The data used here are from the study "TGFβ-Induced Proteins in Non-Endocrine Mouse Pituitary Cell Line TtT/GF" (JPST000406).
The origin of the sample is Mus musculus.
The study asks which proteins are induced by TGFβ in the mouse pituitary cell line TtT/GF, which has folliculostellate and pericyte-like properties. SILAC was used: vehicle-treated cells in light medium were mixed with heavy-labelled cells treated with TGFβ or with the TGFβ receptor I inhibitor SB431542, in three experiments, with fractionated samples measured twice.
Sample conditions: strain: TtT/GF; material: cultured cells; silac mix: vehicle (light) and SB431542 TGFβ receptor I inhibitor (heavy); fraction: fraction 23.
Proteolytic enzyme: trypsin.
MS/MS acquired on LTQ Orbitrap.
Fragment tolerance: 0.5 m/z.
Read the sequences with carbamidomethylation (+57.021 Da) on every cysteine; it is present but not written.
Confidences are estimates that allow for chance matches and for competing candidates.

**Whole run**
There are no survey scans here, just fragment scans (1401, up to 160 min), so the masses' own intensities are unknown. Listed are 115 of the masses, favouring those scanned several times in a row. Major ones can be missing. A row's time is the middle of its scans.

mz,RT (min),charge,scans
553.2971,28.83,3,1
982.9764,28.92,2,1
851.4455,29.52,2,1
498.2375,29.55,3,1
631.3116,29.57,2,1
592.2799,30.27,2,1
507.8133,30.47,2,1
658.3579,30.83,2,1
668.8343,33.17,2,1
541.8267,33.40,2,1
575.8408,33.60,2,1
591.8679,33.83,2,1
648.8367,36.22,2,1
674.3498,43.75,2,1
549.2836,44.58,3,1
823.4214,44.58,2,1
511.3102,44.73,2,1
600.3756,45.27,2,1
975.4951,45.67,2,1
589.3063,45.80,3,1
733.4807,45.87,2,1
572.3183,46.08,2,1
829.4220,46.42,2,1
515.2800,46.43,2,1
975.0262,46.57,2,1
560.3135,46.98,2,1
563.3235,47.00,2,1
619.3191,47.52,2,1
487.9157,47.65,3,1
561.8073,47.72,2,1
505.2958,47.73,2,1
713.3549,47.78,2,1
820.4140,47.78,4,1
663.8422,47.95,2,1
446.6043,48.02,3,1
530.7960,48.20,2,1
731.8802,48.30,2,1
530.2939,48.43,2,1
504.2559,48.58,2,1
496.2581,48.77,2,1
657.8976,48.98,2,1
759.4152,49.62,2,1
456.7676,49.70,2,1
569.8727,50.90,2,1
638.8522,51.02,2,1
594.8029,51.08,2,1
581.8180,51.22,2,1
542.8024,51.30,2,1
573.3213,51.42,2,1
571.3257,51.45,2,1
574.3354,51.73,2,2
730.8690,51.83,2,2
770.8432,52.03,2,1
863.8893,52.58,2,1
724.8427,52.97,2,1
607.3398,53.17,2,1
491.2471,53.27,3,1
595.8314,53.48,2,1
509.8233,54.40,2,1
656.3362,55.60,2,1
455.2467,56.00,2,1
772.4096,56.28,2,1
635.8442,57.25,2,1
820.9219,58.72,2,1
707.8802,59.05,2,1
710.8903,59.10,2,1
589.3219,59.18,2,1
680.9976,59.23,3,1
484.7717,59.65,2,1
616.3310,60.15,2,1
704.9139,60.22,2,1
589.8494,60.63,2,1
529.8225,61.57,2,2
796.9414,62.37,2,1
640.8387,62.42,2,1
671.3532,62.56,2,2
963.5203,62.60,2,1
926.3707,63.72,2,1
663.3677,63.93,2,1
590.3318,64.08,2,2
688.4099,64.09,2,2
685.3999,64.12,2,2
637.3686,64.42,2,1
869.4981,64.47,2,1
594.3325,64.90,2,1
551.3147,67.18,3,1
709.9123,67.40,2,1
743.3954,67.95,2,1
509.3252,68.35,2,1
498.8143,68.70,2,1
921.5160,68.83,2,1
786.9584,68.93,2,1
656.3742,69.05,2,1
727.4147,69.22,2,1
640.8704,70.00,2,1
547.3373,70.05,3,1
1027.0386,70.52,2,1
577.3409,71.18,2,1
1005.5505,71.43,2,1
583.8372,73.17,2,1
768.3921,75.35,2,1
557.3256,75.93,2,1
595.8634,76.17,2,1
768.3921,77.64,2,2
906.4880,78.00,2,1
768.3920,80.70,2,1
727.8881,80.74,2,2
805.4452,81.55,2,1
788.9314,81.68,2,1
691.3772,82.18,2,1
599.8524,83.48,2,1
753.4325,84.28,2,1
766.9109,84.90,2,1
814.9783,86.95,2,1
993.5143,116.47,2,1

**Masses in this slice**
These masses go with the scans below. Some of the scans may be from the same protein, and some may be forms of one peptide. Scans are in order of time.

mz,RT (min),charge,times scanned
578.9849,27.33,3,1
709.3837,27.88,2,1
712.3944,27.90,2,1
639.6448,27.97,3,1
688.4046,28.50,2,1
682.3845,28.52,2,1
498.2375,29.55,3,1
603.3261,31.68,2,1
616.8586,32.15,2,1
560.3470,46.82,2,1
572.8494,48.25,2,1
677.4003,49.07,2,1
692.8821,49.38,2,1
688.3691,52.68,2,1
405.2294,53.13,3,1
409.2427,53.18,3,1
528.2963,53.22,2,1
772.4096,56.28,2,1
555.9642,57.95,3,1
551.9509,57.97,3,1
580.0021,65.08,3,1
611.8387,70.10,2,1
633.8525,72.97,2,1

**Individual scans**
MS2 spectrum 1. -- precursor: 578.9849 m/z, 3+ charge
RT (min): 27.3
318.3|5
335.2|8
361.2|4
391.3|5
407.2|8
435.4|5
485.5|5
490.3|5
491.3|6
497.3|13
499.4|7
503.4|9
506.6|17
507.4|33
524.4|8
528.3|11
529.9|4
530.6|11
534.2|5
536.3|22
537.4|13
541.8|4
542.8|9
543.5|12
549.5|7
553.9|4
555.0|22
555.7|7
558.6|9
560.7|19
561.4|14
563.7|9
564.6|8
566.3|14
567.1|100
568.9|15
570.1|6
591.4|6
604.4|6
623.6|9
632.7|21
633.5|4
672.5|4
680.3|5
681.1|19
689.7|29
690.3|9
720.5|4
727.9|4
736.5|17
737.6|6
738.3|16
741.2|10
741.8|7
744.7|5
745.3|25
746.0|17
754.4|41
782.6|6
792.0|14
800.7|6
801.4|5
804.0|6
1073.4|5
Candidates: {"AGVENGK(+6.02)PTHFTVHTK(+6.02)": "high"}
Source protein: Filamin-B (Flnb, Q80X90)
Fragment assignments: 391.3 = y3 | 490.3 = y4 | 499.4 = b10 2+ | 503.4 = y13 3+ | 591.4 = y5 | 604.4 = y10 2+ | 623.6 = b12 2+ | 632.7 = y11 2+ | 689.7 = y12 2+ | 720.5 = y6-H2O | 738.3 = y6 | 754.4 = y13 2+ | 792.0 = b15 2+ | 804.0 = y14 2+

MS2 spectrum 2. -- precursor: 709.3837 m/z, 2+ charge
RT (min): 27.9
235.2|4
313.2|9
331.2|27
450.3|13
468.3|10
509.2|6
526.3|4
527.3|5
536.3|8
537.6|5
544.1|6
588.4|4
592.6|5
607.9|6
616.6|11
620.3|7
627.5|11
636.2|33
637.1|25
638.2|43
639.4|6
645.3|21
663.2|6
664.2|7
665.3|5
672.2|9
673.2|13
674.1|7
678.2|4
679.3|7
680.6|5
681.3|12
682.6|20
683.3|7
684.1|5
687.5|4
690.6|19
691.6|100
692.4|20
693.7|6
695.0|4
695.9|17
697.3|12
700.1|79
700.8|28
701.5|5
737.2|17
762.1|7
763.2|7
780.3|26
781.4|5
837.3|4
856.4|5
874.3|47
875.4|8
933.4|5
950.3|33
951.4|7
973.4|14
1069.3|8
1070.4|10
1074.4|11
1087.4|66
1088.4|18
Candidates: {"ANGTTVHVGIHPSK": "high"}
Source protein: Large ribosomal subunit protein uL24 (Rpl26, P61255)
Fragment assignments: 313.2 = y3-H2O | 331.2 = y3 | 468.3 = y4 | 526.3 = b6-H2O | 527.3 = b6-NH3 | 537.6 = y10 2+ | 544.1 = b6 | 588.4 = y11 2+ | 616.6 = y12 2+ | 620.3 = y6-H2O | 636.2 = b13 2+ | 638.2 = y6 | 639.4 = y6 13C | 663.2 = b7-H2O | 664.2 = b7-NH3 | 681.3 = b7 | 700.1 = prec-H2O 2+ | 737.2 = y7 | 762.1 = b8-H2O | 780.3 = b8 | 781.4 = b8 13C | 837.3 = b9 | 856.4 = y8-H2O | 874.3 = y8 | 875.4 = y8 13C | 933.4 = b10-NH3 | 950.3 = b10 | 951.4 = b10 13C | 973.4 = y9 | 1069.3 = b11-H2O | 1070.4 = b11-NH3 | 1074.4 = y10 | 1087.4 = b11 | 1088.4 = b11 13C

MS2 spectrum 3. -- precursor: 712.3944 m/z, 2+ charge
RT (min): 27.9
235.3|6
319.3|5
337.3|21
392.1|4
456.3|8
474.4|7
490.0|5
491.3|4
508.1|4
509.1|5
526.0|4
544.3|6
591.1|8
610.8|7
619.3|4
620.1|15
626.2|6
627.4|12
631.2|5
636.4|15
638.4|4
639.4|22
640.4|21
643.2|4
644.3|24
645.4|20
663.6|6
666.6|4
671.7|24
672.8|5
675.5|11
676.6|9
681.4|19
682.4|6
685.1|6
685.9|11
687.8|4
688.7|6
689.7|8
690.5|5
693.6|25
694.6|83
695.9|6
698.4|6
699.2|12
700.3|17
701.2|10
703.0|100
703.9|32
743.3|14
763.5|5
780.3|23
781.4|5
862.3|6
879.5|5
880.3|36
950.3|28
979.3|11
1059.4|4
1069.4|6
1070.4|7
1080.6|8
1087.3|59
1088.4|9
Compared with scan 2, the neutral mass is about 6.02 Da heavier. The peaks in common include scan 2's b7, b8, b10, b11 and b13 2+. Shifted by that mass: scan 2's y3 to 337.3, y4 to 474.4, y6 to 644.3, y7 to 743.3, y8 to 880.3.
Candidates: {"ANGTTVHVGIHPSK(+6.02)": "high"}
Source protein: Large ribosomal subunit protein uL24 (Rpl26, P61255)
Fragment assignments: 337.3 = y3 | 474.4 = y4 | 526.0 = b6-H2O | 620.1 = y12 2+ | 626.2 = y6-H2O | 627.4 = y6-NH3 or b13-H2O 2+ | 636.4 = b13 2+ | 644.3 = y6 | 681.4 = b7 | 682.4 = b7 13C | 703.0 = prec-H2O 2+ | 743.3 = y7 | 780.3 = b8 | 781.4 = b8 13C | 862.3 = y8-H2O | 880.3 = y8 | 950.3 = b10 | 979.3 = y9 | 1059.4 = a11 | 1069.4 = b11-H2O | 1070.4 = b11-NH3 | 1080.6 = y10 | 1087.3 = b11 | 1088.4 = b11 13C

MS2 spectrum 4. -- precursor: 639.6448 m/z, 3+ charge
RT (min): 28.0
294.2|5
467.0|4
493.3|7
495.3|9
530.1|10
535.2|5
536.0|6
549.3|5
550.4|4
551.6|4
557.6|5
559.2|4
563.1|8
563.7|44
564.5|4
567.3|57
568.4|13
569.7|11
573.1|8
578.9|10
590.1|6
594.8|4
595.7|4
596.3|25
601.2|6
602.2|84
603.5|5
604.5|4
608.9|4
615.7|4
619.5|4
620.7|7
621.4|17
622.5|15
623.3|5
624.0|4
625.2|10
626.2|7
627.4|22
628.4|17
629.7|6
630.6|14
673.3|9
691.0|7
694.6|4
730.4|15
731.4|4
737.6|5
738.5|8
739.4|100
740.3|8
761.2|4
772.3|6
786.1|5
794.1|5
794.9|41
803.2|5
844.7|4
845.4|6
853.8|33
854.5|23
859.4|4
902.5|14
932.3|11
Candidates: {"LPTQPSHSHCVNNTYR(+6.02)": "high"}
Source protein: Kelch-like protein 22 (Klhl22, Q99JN2)
Fragment assignments: 294.2 = b3-H2O | 535.2 = y8 2+ | 559.2 = y4 | 569.7 = y14 3+ or y9-H2O 2+ | 573.1 = b10 2+ | 578.9 = y9 2+ | 602.2 = y15 3+ | 673.3 = y5 | 691.0 = y11 2+ | 730.4 = y12-H2O 2+ | 739.4 = y12 2+ | 772.3 = y6 | 853.8 = y14 2+ | 902.5 = y15 2+ | 932.3 = y7

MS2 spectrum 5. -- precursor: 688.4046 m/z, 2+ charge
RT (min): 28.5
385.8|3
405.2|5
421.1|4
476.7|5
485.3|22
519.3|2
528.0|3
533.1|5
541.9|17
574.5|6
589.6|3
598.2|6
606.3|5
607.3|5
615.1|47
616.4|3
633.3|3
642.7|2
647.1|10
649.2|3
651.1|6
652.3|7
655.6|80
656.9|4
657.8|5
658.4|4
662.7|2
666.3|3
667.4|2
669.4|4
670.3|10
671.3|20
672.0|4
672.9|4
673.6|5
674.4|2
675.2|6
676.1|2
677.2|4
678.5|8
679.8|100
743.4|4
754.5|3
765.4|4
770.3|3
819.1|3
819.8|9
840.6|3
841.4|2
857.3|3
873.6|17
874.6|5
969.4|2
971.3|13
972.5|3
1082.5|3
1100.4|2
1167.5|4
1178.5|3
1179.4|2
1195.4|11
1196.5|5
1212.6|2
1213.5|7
Candidates: {"R(+6.02)LENNHAQLLR(+6.02)": "high"}
Source protein: Caveolae-associated protein 2 (Cavin2, Q63918)
Fragment assignments: 405.2 = b3 | 485.3 = b8 2+ | 519.3 = b4 | 541.9 = b9 2+ or y9-H2O 2+ | 606.3 = y5 | 615.1 = b5-H2O | 633.3 = b5 | 743.4 = y6 | 770.3 = b6 | 841.4 = b7 | 857.3 = y7 | 969.4 = b8 | 971.3 = y8 | 1100.4 = y9 | 1178.5 = b10-NH3 | 1179.4 = b10-NH3 13C | 1195.4 = b10 | 1213.5 = y10

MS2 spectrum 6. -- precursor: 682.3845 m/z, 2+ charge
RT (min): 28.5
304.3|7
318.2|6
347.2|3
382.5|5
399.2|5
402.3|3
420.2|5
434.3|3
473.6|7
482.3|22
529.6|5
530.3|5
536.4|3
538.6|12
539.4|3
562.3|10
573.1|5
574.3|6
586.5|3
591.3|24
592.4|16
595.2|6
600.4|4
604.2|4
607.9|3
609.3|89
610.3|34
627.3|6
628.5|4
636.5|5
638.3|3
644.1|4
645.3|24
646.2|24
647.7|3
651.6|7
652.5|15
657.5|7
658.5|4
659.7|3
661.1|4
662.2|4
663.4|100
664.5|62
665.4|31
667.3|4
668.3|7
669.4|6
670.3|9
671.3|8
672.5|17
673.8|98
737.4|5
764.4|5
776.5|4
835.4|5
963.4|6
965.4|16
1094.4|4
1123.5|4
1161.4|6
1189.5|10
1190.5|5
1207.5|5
Candidates: {"RLENNHAQLLR": "high"}
Source protein: Caveolae-associated protein 2 (Cavin2, Q63918)
Fragment assignments: 399.2 = b3 | 482.3 = b8 2+ | 600.4 = y5 | 609.3 = b5-H2O | 610.3 = b5-H2O 13C | 627.3 = b5 | 673.8 = prec-H2O 2+ | 737.4 = y6 | 764.4 = b6 | 835.4 = b7 | 963.4 = b8 | 965.4 = y8 | 1189.5 = b10 | 1190.5 = b10 13C | 1207.5 = y10

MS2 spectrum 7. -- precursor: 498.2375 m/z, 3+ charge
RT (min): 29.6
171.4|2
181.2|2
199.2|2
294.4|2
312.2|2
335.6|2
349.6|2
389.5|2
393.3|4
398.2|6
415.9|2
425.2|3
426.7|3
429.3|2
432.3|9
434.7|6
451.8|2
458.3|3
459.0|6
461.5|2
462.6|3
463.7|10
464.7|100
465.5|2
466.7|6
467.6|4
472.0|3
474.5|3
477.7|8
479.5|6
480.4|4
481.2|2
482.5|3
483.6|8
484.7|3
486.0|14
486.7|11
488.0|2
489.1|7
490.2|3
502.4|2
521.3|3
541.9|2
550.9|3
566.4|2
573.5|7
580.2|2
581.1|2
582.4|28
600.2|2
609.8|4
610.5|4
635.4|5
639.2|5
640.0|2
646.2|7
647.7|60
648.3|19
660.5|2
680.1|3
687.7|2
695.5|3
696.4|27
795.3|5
Candidates: {"TPMCAHCNQVIR(+6.02)": "high"}
Source protein: PDZ and LIM domain protein 5 (Pdlim5, Q8CI51)
Fragment assignments: 199.2 = b2 | 294.4 = y2 | 393.3 = y3 | 432.3 = y10 3+ | 464.7 = y11 3+ | 486.7 = b8 2+ | 521.3 = y4 | 582.4 = y9 2+ | 635.4 = y5 | 647.7 = y10 2+ | 696.4 = y11 2+ | 795.3 = y6

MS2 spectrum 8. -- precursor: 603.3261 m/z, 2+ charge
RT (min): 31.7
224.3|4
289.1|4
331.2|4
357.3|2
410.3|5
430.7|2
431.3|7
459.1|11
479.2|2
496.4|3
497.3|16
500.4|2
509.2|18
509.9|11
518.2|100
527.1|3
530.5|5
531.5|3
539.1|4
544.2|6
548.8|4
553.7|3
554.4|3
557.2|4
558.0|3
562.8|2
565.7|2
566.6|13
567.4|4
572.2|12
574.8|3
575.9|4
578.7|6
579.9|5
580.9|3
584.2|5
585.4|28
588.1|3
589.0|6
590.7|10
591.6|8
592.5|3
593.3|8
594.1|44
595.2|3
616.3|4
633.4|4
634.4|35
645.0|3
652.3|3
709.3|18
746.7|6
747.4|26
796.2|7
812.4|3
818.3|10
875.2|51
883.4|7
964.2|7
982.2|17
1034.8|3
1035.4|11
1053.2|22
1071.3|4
Candidates: {"GLCGAIHSSVAK(+6.02)": "high"}
Source protein: ATP synthase F(1) complex subunit gamma, mitochondrial (Atp5f1c, Q91VR2)
Fragment assignments: 331.2 = b3 | 410.3 = y4 | 459.1 = b5 | 479.2 = y5-H2O | 497.3 = y5 | 509.2 = y10-H2O 2+ | 518.2 = y10 2+ | 572.2 = b6 | 574.8 = y11 2+ | 594.1 = prec-H2O 2+ | 616.3 = y6-H2O | 634.4 = y6 | 709.3 = b7 | 747.4 = y7 | 818.3 = y8 | 875.2 = y9 | 883.4 = b9 | 1035.4 = y10

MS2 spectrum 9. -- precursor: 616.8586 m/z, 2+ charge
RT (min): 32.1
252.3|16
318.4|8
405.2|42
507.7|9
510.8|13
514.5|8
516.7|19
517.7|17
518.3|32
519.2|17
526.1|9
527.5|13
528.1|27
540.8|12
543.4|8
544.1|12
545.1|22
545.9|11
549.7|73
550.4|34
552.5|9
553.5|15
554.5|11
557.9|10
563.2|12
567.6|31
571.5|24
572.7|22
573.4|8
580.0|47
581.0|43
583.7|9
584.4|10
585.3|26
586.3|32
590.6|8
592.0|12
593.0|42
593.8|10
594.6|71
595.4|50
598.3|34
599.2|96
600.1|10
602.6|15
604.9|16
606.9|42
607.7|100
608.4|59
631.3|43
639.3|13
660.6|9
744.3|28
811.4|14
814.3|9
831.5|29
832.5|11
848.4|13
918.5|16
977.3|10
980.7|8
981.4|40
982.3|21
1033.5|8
Candidates: {"VTNSSIIISHR(+6.02)": "high"}
Source protein: F-box only protein 6 (Fbxo6, Q9QZN4)
Fragment assignments: 405.2 = y3 | 518.3 = y4 | 567.6 = y10 2+ | 584.4 = b6-H2O | 585.3 = b6-NH3 | 607.7 = prec-H2O 2+ | 631.3 = y5 | 811.4 = b8-NH3 | 831.5 = y7 | 832.5 = y7 13C | 918.5 = y8

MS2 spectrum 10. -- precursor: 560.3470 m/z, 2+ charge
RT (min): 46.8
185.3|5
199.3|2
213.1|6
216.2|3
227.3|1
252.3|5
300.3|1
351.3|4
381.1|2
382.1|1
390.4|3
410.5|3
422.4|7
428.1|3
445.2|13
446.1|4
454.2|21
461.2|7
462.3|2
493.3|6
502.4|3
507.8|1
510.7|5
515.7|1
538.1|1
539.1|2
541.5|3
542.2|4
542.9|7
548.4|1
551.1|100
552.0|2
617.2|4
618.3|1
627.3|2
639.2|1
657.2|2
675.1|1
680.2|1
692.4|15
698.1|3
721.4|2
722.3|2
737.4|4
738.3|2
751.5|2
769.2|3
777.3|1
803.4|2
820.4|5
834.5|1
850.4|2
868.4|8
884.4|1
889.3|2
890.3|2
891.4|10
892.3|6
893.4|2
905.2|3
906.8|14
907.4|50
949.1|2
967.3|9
Candidates: {"VLSQQAAAVVK(+6.02)": "high"}
Source protein: Adenylosuccinate lyase (Adsl, P54822)
Fragment assignments: 213.1 = b2 | 351.3 = y3 | 422.4 = y4 | 428.1 = b4 | 445.2 = y9-H2O 2+ | 454.2 = y9 2+ | 493.3 = y5 | 510.7 = y10 2+ | 539.1 = b5-NH3 | 551.1 = prec-H2O 2+ | 627.3 = b6 | 692.4 = y7 | 769.2 = b8 | 820.4 = y8 | 868.4 = b9 | 907.4 = y9 | 967.3 = b10

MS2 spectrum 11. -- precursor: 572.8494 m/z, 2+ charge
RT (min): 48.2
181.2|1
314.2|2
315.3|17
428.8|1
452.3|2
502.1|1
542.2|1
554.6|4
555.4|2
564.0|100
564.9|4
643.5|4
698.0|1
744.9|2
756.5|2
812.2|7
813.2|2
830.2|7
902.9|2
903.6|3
Candidates: {"QIFLGGVDK(+6.02)R(+6.02)": "high"}
Source protein: ADP/ATP translocase 2 (Slc25a5, P51881)
Fragment assignments: 181.2 = y1 | 315.3 = y2 | 564.0 = prec-H2O 2+ | 643.5 = y6 | 756.5 = y7 | 903.6 = y8

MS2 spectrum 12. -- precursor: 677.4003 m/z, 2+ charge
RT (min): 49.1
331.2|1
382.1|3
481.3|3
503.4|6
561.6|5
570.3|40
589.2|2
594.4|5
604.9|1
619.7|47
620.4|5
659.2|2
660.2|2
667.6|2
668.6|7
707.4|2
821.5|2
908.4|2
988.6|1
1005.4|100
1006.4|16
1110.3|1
Candidates: {"DVK(+6.02)PSNILVNSR(+6.02)": "high"}
Source protein: Dual specificity mitogen-activated protein kinase kinase 1 (Map2k1, P31938) (or a close relative)
Fragment assignments: 331.2 = b3-H2O | 382.1 = y3 | 481.3 = y4 | 503.4 = y9 2+ | 561.6 = y10-H2O 2+ | 570.3 = y10 2+ | 594.4 = y5 | 619.7 = y11 2+ | 668.6 = prec-H2O 2+ | 821.5 = y7 | 908.4 = y8 | 1005.4 = y9 | 1006.4 = y9 13C

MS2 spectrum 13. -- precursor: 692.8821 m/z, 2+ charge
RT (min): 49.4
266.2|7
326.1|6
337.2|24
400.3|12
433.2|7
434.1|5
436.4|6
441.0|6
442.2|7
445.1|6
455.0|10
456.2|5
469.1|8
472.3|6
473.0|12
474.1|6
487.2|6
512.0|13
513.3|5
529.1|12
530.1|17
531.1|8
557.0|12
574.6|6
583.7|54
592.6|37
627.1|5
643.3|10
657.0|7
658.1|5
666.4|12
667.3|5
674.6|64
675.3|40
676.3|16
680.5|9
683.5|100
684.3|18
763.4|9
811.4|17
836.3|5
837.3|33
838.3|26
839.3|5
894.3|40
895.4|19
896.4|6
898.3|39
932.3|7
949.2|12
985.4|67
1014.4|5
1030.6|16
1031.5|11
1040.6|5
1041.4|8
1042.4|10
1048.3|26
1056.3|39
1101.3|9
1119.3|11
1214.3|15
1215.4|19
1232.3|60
Candidates: {"VTQASSNNFVAIK(+6.02)": "high"}
Source protein: UBX domain-containing protein 4 (Ubxn4, Q8VCH8)
Fragment assignments: 266.2 = y2 | 337.2 = y3 | 436.4 = y4 | 469.1 = b5-H2O | 487.2 = b5 | 557.0 = b6-NH3 | 592.6 = y11 2+ | 643.3 = y12 2+ | 683.5 = prec-H2O 2+ | 811.4 = y7 | 898.3 = y8 | 932.3 = b9-NH3 | 949.2 = b9 | 985.4 = y9 | 1048.3 = b10 | 1056.3 = y10 | 1101.3 = b11-H2O | 1119.3 = b11 | 1215.4 = b12-NH3 | 1232.3 = b12

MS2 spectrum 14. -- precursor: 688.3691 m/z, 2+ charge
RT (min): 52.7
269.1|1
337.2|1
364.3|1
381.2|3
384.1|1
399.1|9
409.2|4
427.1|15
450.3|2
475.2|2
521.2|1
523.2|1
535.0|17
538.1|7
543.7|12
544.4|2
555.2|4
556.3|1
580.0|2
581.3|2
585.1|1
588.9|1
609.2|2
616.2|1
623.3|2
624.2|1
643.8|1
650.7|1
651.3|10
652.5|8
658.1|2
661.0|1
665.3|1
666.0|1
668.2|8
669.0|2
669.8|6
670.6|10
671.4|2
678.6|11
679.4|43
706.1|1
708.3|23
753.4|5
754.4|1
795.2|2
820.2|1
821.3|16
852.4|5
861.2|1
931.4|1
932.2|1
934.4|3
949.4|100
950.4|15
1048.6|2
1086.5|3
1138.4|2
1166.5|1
Candidates: {"ASMHPVTAMLVGR(+6.02)": "high"}
Source protein: Leukotriene A-4 hydrolase (Lta4h, P24527)
Fragment assignments: 399.1 = a4 | 409.2 = b4-H2O | 427.1 = b4 | 535.0 = y10-H2O 2+ | 543.7 = y10 2+ | 581.3 = y5 | 679.4 = prec-H2O 2+ | 753.4 = y7 | 754.4 = y7 13C | 852.4 = y8 | 949.4 = y9 | 950.4 = y9 13C | 1086.5 = y10 | 1138.4 = b11

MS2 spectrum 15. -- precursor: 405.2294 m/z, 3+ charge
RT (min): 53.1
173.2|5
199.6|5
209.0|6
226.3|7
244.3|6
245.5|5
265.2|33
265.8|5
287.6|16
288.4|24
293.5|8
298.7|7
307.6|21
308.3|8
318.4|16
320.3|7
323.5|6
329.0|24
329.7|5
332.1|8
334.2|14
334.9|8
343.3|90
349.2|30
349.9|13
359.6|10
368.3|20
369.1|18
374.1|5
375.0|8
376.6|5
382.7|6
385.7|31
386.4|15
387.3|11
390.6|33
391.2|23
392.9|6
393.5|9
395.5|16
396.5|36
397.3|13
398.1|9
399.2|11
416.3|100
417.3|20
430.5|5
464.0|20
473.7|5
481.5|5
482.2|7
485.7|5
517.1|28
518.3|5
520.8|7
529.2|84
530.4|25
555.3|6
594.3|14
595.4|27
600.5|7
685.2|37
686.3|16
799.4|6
Candidates: {"DKWSPALQIR": "high"}
Source protein: Ubiquitin-conjugating enzyme E2 N (Ube2n, P61089)
Fragment assignments: 265.2 = y4 2+ | 307.6 = b5 2+ | 334.2 = b6-H2O 2+ | 343.3 = b6 2+ | 349.2 = y6 2+ | 390.6 = b7-H2O 2+ | 392.9 = y7 2+ | 416.3 = y3 | 417.3 = y3 13C | 464.0 = b8 2+ | 485.7 = y8 2+ | 517.1 = b4 | 518.3 = b4 13C | 529.2 = y4 | 530.4 = y4 13C | 685.2 = b6 | 686.3 = b6 13C

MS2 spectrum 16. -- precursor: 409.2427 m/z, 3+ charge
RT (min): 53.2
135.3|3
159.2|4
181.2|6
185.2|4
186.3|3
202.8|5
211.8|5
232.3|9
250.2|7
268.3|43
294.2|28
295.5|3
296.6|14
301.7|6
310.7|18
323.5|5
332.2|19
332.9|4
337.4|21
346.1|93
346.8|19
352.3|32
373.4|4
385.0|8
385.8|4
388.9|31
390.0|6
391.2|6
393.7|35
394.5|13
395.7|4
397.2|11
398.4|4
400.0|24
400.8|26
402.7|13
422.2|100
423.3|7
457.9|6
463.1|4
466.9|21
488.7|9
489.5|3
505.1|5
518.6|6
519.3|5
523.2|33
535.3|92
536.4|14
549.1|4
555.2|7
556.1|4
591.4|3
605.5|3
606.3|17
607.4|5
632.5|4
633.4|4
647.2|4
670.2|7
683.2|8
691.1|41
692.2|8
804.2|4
Candidates: {"DK(+6.02)WSPALQIR(+6.02)": "high"}
Source protein: Ubiquitin-conjugating enzyme E2 N (Ube2n, P61089)
Fragment assignments: 181.2 = y1 | 250.2 = b2 | 268.3 = y4 2+ | 294.2 = y2 | 310.7 = b5 2+ | 346.1 = b6 2+ | 352.3 = y6 2+ | 393.7 = b7-H2O 2+ | 402.7 = b7 2+ | 422.2 = y3 | 423.3 = y3 13C | 466.9 = b8 2+ | 488.7 = y8 2+ | 523.2 = b4 or b9 2+ | 535.3 = y4 | 536.4 = y4 13C | 606.3 = y5 | 607.4 = y5 13C

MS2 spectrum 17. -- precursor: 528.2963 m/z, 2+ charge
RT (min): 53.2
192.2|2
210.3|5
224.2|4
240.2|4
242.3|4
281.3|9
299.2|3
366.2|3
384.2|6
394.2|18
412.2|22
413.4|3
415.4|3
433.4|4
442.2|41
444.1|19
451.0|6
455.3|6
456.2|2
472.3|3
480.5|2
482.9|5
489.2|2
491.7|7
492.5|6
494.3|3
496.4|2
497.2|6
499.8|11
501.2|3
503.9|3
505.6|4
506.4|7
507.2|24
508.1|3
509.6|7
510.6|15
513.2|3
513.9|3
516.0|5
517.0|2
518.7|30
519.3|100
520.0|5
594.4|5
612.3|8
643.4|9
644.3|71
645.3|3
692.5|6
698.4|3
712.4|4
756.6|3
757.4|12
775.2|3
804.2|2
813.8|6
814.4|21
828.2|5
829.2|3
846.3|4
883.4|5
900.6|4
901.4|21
Candidates: {"GPSGLLSYAGK(+6.02)": "high"}
Source protein: NADH-cytochrome b5 reductase 1 (Cyb5r1, Q9DB73)
Fragment assignments: 192.2 = y2-H2O | 281.3 = y3 | 299.2 = b4 | 394.2 = b5-H2O | 412.2 = b5 | 442.2 = y9-H2O 2+ | 444.1 = y4 | 497.2 = a6 | 499.8 = y10 2+ | 507.2 = b6-H2O | 508.1 = b6-H2O 13C | 513.2 = y5-H2O | 519.3 = prec-H2O 2+ | 612.3 = b7 | 644.3 = y6 | 645.3 = y6 13C | 757.4 = y7 | 814.4 = y8 | 883.4 = y9-H2O | 901.4 = y9

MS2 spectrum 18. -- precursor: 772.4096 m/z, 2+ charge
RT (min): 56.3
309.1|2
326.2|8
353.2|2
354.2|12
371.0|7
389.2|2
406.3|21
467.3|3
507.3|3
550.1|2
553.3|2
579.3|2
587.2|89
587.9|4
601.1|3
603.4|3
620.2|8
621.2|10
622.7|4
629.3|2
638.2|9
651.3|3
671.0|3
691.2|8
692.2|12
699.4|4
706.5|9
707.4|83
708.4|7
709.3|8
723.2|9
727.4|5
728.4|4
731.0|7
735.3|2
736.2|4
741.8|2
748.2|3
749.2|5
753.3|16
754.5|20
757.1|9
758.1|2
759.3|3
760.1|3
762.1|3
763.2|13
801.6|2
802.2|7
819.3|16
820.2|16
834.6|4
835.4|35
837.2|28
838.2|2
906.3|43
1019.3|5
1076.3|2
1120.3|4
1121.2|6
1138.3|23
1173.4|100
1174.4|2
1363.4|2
Candidates: {"GANGAPGIAGAPGFPGAR(+6.02)": "high"}
Source protein: Collagen alpha-1(I) chain (Col1a1, P11087)
Fragment assignments: 309.1 = y3 | 353.2 = b5-H2O | 354.2 = b5-NH3 | 371.0 = b5 | 389.2 = y4-NH3 | 406.3 = y4 | 507.3 = b7-H2O | 553.3 = y5 | 587.2 = y13 2+ | 620.2 = b8-H2O | 621.2 = b8-NH3 | 622.7 = y14 2+ | 638.2 = b8 | 651.3 = y15 2+ | 691.2 = b9-H2O | 692.2 = b9-NH3 | 707.4 = y7 | 709.3 = b9 | 748.2 = b10-H2O | 749.2 = b10-NH3 | 763.2 = prec-H2O 2+ | 819.3 = b11-H2O | 820.2 = b11-NH3 | 835.4 = y9 | 837.2 = b11 | 838.2 = b11 13C | 906.3 = y10 | 1019.3 = y11 | 1120.3 = b14-H2O | 1138.3 = b14 | 1173.4 = y13 | 1174.4 = y13 13C

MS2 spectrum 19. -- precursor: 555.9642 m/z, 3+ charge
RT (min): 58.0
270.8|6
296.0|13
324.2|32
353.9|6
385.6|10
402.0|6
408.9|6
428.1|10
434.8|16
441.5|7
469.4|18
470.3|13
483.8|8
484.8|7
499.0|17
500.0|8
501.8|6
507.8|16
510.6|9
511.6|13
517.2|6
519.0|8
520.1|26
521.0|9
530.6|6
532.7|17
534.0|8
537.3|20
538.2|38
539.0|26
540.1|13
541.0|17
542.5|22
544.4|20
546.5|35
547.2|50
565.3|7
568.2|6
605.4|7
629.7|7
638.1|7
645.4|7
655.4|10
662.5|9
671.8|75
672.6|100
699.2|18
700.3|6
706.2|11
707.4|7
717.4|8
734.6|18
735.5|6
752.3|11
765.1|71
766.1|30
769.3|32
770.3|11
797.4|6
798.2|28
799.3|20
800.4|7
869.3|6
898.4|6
Candidates: {"HWPFMVVNDAGR(+6.02)PK(+6.02)": "high"}
Source protein: Heat shock cognate 71 kDa protein (Hspa8, P63017)
Fragment assignments: 296.0 = a2 | 324.2 = b2 | 385.6 = y7 2+ | 434.8 = y8 2+ | 469.4 = y4 | 568.2 = b4 | 655.4 = y6 | 671.8 = y12 2+ | 699.2 = b5 | 700.3 = b5 13C | 765.1 = y13 2+ | 769.3 = y7 | 770.3 = y7 13C | 798.2 = b6

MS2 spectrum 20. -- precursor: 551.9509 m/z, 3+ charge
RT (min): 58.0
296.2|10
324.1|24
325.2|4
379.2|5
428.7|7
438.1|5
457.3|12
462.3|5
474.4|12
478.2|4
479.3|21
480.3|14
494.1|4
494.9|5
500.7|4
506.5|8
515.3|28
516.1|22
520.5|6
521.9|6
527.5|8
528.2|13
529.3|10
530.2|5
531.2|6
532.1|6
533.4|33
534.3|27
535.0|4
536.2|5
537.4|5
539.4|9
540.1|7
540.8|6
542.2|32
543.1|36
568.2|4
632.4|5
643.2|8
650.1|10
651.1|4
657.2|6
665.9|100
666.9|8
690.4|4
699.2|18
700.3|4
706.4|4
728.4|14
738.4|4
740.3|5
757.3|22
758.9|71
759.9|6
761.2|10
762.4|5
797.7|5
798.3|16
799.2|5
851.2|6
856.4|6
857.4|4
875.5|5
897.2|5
Relative to scan 19, the neutral mass is about 12.04 Da lighter. The peaks in common include scan 19's b2, b4, b5 and b6. Moved by the same mass, divided by the ion's charge: that scan's y4 to 457.3, y7 to 757.3, y7 2+ to 379.2, y8 2+ to 428.7, y12 2+ to 665.9.
Candidates: {"HWPFMVVNDAGRPK": "high"}
Source protein: Heat shock cognate 71 kDa protein (Hspa8, P63017)
Fragment assignments: 296.2 = a2 | 324.1 = b2 | 379.2 = y7 2+ | 428.7 = y8 2+ | 457.3 = y4 | 478.2 = y9 2+ | 506.5 = b8 2+ or y13 3+ | 528.2 = y5 | 568.2 = b4 | 665.9 = y12 2+ | 699.2 = b5 | 700.3 = b5 13C | 757.3 = y7 | 758.9 = y13 2+ | 798.3 = b6 | 799.2 = b6 13C | 856.4 = y8 | 857.4 = y8 13C

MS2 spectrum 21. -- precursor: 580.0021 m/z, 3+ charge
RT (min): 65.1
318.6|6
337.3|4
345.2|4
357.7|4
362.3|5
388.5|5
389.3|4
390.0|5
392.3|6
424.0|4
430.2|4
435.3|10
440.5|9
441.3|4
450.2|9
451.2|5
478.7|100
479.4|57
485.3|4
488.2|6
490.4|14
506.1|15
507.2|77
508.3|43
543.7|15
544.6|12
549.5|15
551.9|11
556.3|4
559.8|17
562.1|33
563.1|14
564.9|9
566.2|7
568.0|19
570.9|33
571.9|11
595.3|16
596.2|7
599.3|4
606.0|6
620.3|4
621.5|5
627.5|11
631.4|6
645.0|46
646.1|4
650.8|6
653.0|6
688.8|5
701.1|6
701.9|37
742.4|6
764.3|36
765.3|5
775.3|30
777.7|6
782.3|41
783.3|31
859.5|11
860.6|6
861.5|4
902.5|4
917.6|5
Candidates: {"SPAASAPSLPPAAAVLPSK(+6.02)": "high"}
Source protein: Reticulon-4 (Rtn4, Q99P72)
Fragment assignments: 337.3 = y3 | 430.2 = y9 2+ | 440.5 = b10 2+ | 450.2 = y4 | 478.7 = y10 2+ | 485.3 = b6 | 549.5 = y5 | 559.8 = b13 2+ | 595.3 = b14 2+ | 620.3 = y6 | 627.5 = y13 2+ | 645.0 = b15 2+ | 701.9 = b16 2+ | 782.3 = b9 | 859.5 = y9 | 860.6 = y9 13C

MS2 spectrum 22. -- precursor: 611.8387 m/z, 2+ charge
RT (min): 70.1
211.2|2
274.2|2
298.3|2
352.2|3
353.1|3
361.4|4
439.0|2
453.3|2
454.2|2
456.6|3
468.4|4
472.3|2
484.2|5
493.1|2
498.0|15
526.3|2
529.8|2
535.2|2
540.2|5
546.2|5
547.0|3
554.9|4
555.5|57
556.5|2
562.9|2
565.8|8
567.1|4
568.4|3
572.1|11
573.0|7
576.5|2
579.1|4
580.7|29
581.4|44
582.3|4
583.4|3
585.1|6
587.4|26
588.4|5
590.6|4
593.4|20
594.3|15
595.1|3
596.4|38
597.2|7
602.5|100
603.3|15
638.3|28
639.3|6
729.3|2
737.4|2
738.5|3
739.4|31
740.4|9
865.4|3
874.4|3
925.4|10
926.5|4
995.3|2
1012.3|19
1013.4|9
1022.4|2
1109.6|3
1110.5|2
Candidates: {"IPSWTGPGFVR(+6.02)": "high"}
Source protein: Laminin subunit beta-1 (Lamb1, P02469)
Fragment assignments: 498.0 = y9-H2O 2+ | 555.5 = y10 2+ | 581.4 = y5 | 582.3 = y5 13C | 585.1 = b5 | 602.5 = prec-H2O 2+ | 638.3 = y6 | 639.3 = y6 13C | 739.4 = y7 | 740.4 = y7 13C | 925.4 = y8 | 926.5 = y8 13C | 995.3 = y9-NH3 | 1012.3 = y9 | 1013.4 = y9 13C | 1109.6 = y10 | 1110.5 = y10 13C

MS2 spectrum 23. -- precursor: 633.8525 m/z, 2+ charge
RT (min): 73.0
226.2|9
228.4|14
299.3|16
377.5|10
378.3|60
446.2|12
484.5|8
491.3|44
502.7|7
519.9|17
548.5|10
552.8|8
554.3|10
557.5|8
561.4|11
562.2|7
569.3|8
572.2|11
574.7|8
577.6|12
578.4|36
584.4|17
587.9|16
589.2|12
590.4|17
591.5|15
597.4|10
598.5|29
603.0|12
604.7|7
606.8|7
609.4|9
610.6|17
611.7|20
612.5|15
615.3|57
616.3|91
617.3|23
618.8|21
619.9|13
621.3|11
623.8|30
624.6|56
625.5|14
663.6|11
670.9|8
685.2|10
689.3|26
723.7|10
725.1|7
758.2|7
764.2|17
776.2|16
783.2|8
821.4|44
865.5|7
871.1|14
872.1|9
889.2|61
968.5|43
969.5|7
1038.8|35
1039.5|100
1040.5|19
Candidates: {"VQAFGWSLPQK(+6.02)": "high"}
Source protein: C-Jun-amino-terminal kinase-interacting protein 4 (Spag9, Q58A65)
Fragment assignments: 299.3 = b3 | 378.3 = y3 | 446.2 = b4 | 491.3 = y4 | 578.4 = y5 | 584.4 = y10 2+ | 624.6 = prec-H2O 2+ | 689.3 = b6 | 758.2 = b7-H2O | 776.2 = b7 | 821.4 = y7 | 889.2 = b8 | 968.5 = y8 | 1039.5 = y9 | 1040.5 = y9 13C

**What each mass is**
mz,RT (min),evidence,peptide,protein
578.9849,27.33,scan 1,AGVENGK(+6.02)PTHFTVHTK(+6.02),Flnb
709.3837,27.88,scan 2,ANGTTVHVGIHPSK,Rpl26
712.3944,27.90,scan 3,ANGTTVHVGIHPSK(+6.02),Rpl26
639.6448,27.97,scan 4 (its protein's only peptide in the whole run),LPTQPSHSHCVNNTYR(+6.02),Klhl22 (rests on one peptide)
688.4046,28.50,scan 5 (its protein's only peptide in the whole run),R(+6.02)LENNHAQLLR(+6.02),Cavin2 (rests on one peptide)
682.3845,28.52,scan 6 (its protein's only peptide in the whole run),RLENNHAQLLR,Cavin2 (rests on one peptide)
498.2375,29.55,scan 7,TPMCAHCNQVIR(+6.02),Pdlim5
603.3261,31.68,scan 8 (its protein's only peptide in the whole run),GLCGAIHSSVAK(+6.02),Atp5f1c (rests on one peptide)
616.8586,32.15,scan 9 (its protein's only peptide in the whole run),VTNSSIIISHR(+6.02),Fbxo6 (rests on one peptide)
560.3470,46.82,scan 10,VLSQQAAAVVK(+6.02),Adsl
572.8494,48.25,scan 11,QIFLGGVDK(+6.02)R(+6.02),Slc25a5
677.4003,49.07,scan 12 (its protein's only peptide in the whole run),DVK(+6.02)PSNILVNSR(+6.02),Map2k1 (or a close relative) (rests on one peptide)
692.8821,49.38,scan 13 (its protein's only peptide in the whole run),VTQASSNNFVAIK(+6.02),Ubxn4 (rests on one peptide)
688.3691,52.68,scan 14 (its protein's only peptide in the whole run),ASMHPVTAMLVGR(+6.02),Lta4h (rests on one peptide)
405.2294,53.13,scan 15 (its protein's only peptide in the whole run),DKWSPALQIR,Ube2n (rests on one peptide)
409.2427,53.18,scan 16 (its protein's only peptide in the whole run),DK(+6.02)WSPALQIR(+6.02),Ube2n (rests on one peptide)
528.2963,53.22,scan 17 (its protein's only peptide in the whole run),GPSGLLSYAGK(+6.02),Cyb5r1 (rests on one peptide)
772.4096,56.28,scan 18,GANGAPGIAGAPGFPGAR(+6.02),Col1a1
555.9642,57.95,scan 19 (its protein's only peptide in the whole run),HWPFMVVNDAGR(+6.02)PK(+6.02),Hspa8 (rests on one peptide)
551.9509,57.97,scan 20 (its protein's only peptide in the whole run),HWPFMVVNDAGRPK,Hspa8 (rests on one peptide)
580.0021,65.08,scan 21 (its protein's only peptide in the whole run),SPAASAPSLPPAAAVLPSK(+6.02),Rtn4 (rests on one peptide)
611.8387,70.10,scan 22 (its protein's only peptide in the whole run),IPSWTGPGFVR(+6.02),Lamb1 (rests on one peptide)
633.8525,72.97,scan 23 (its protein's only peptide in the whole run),VQAFGWSLPQK(+6.02),Spag9 (rests on one peptide)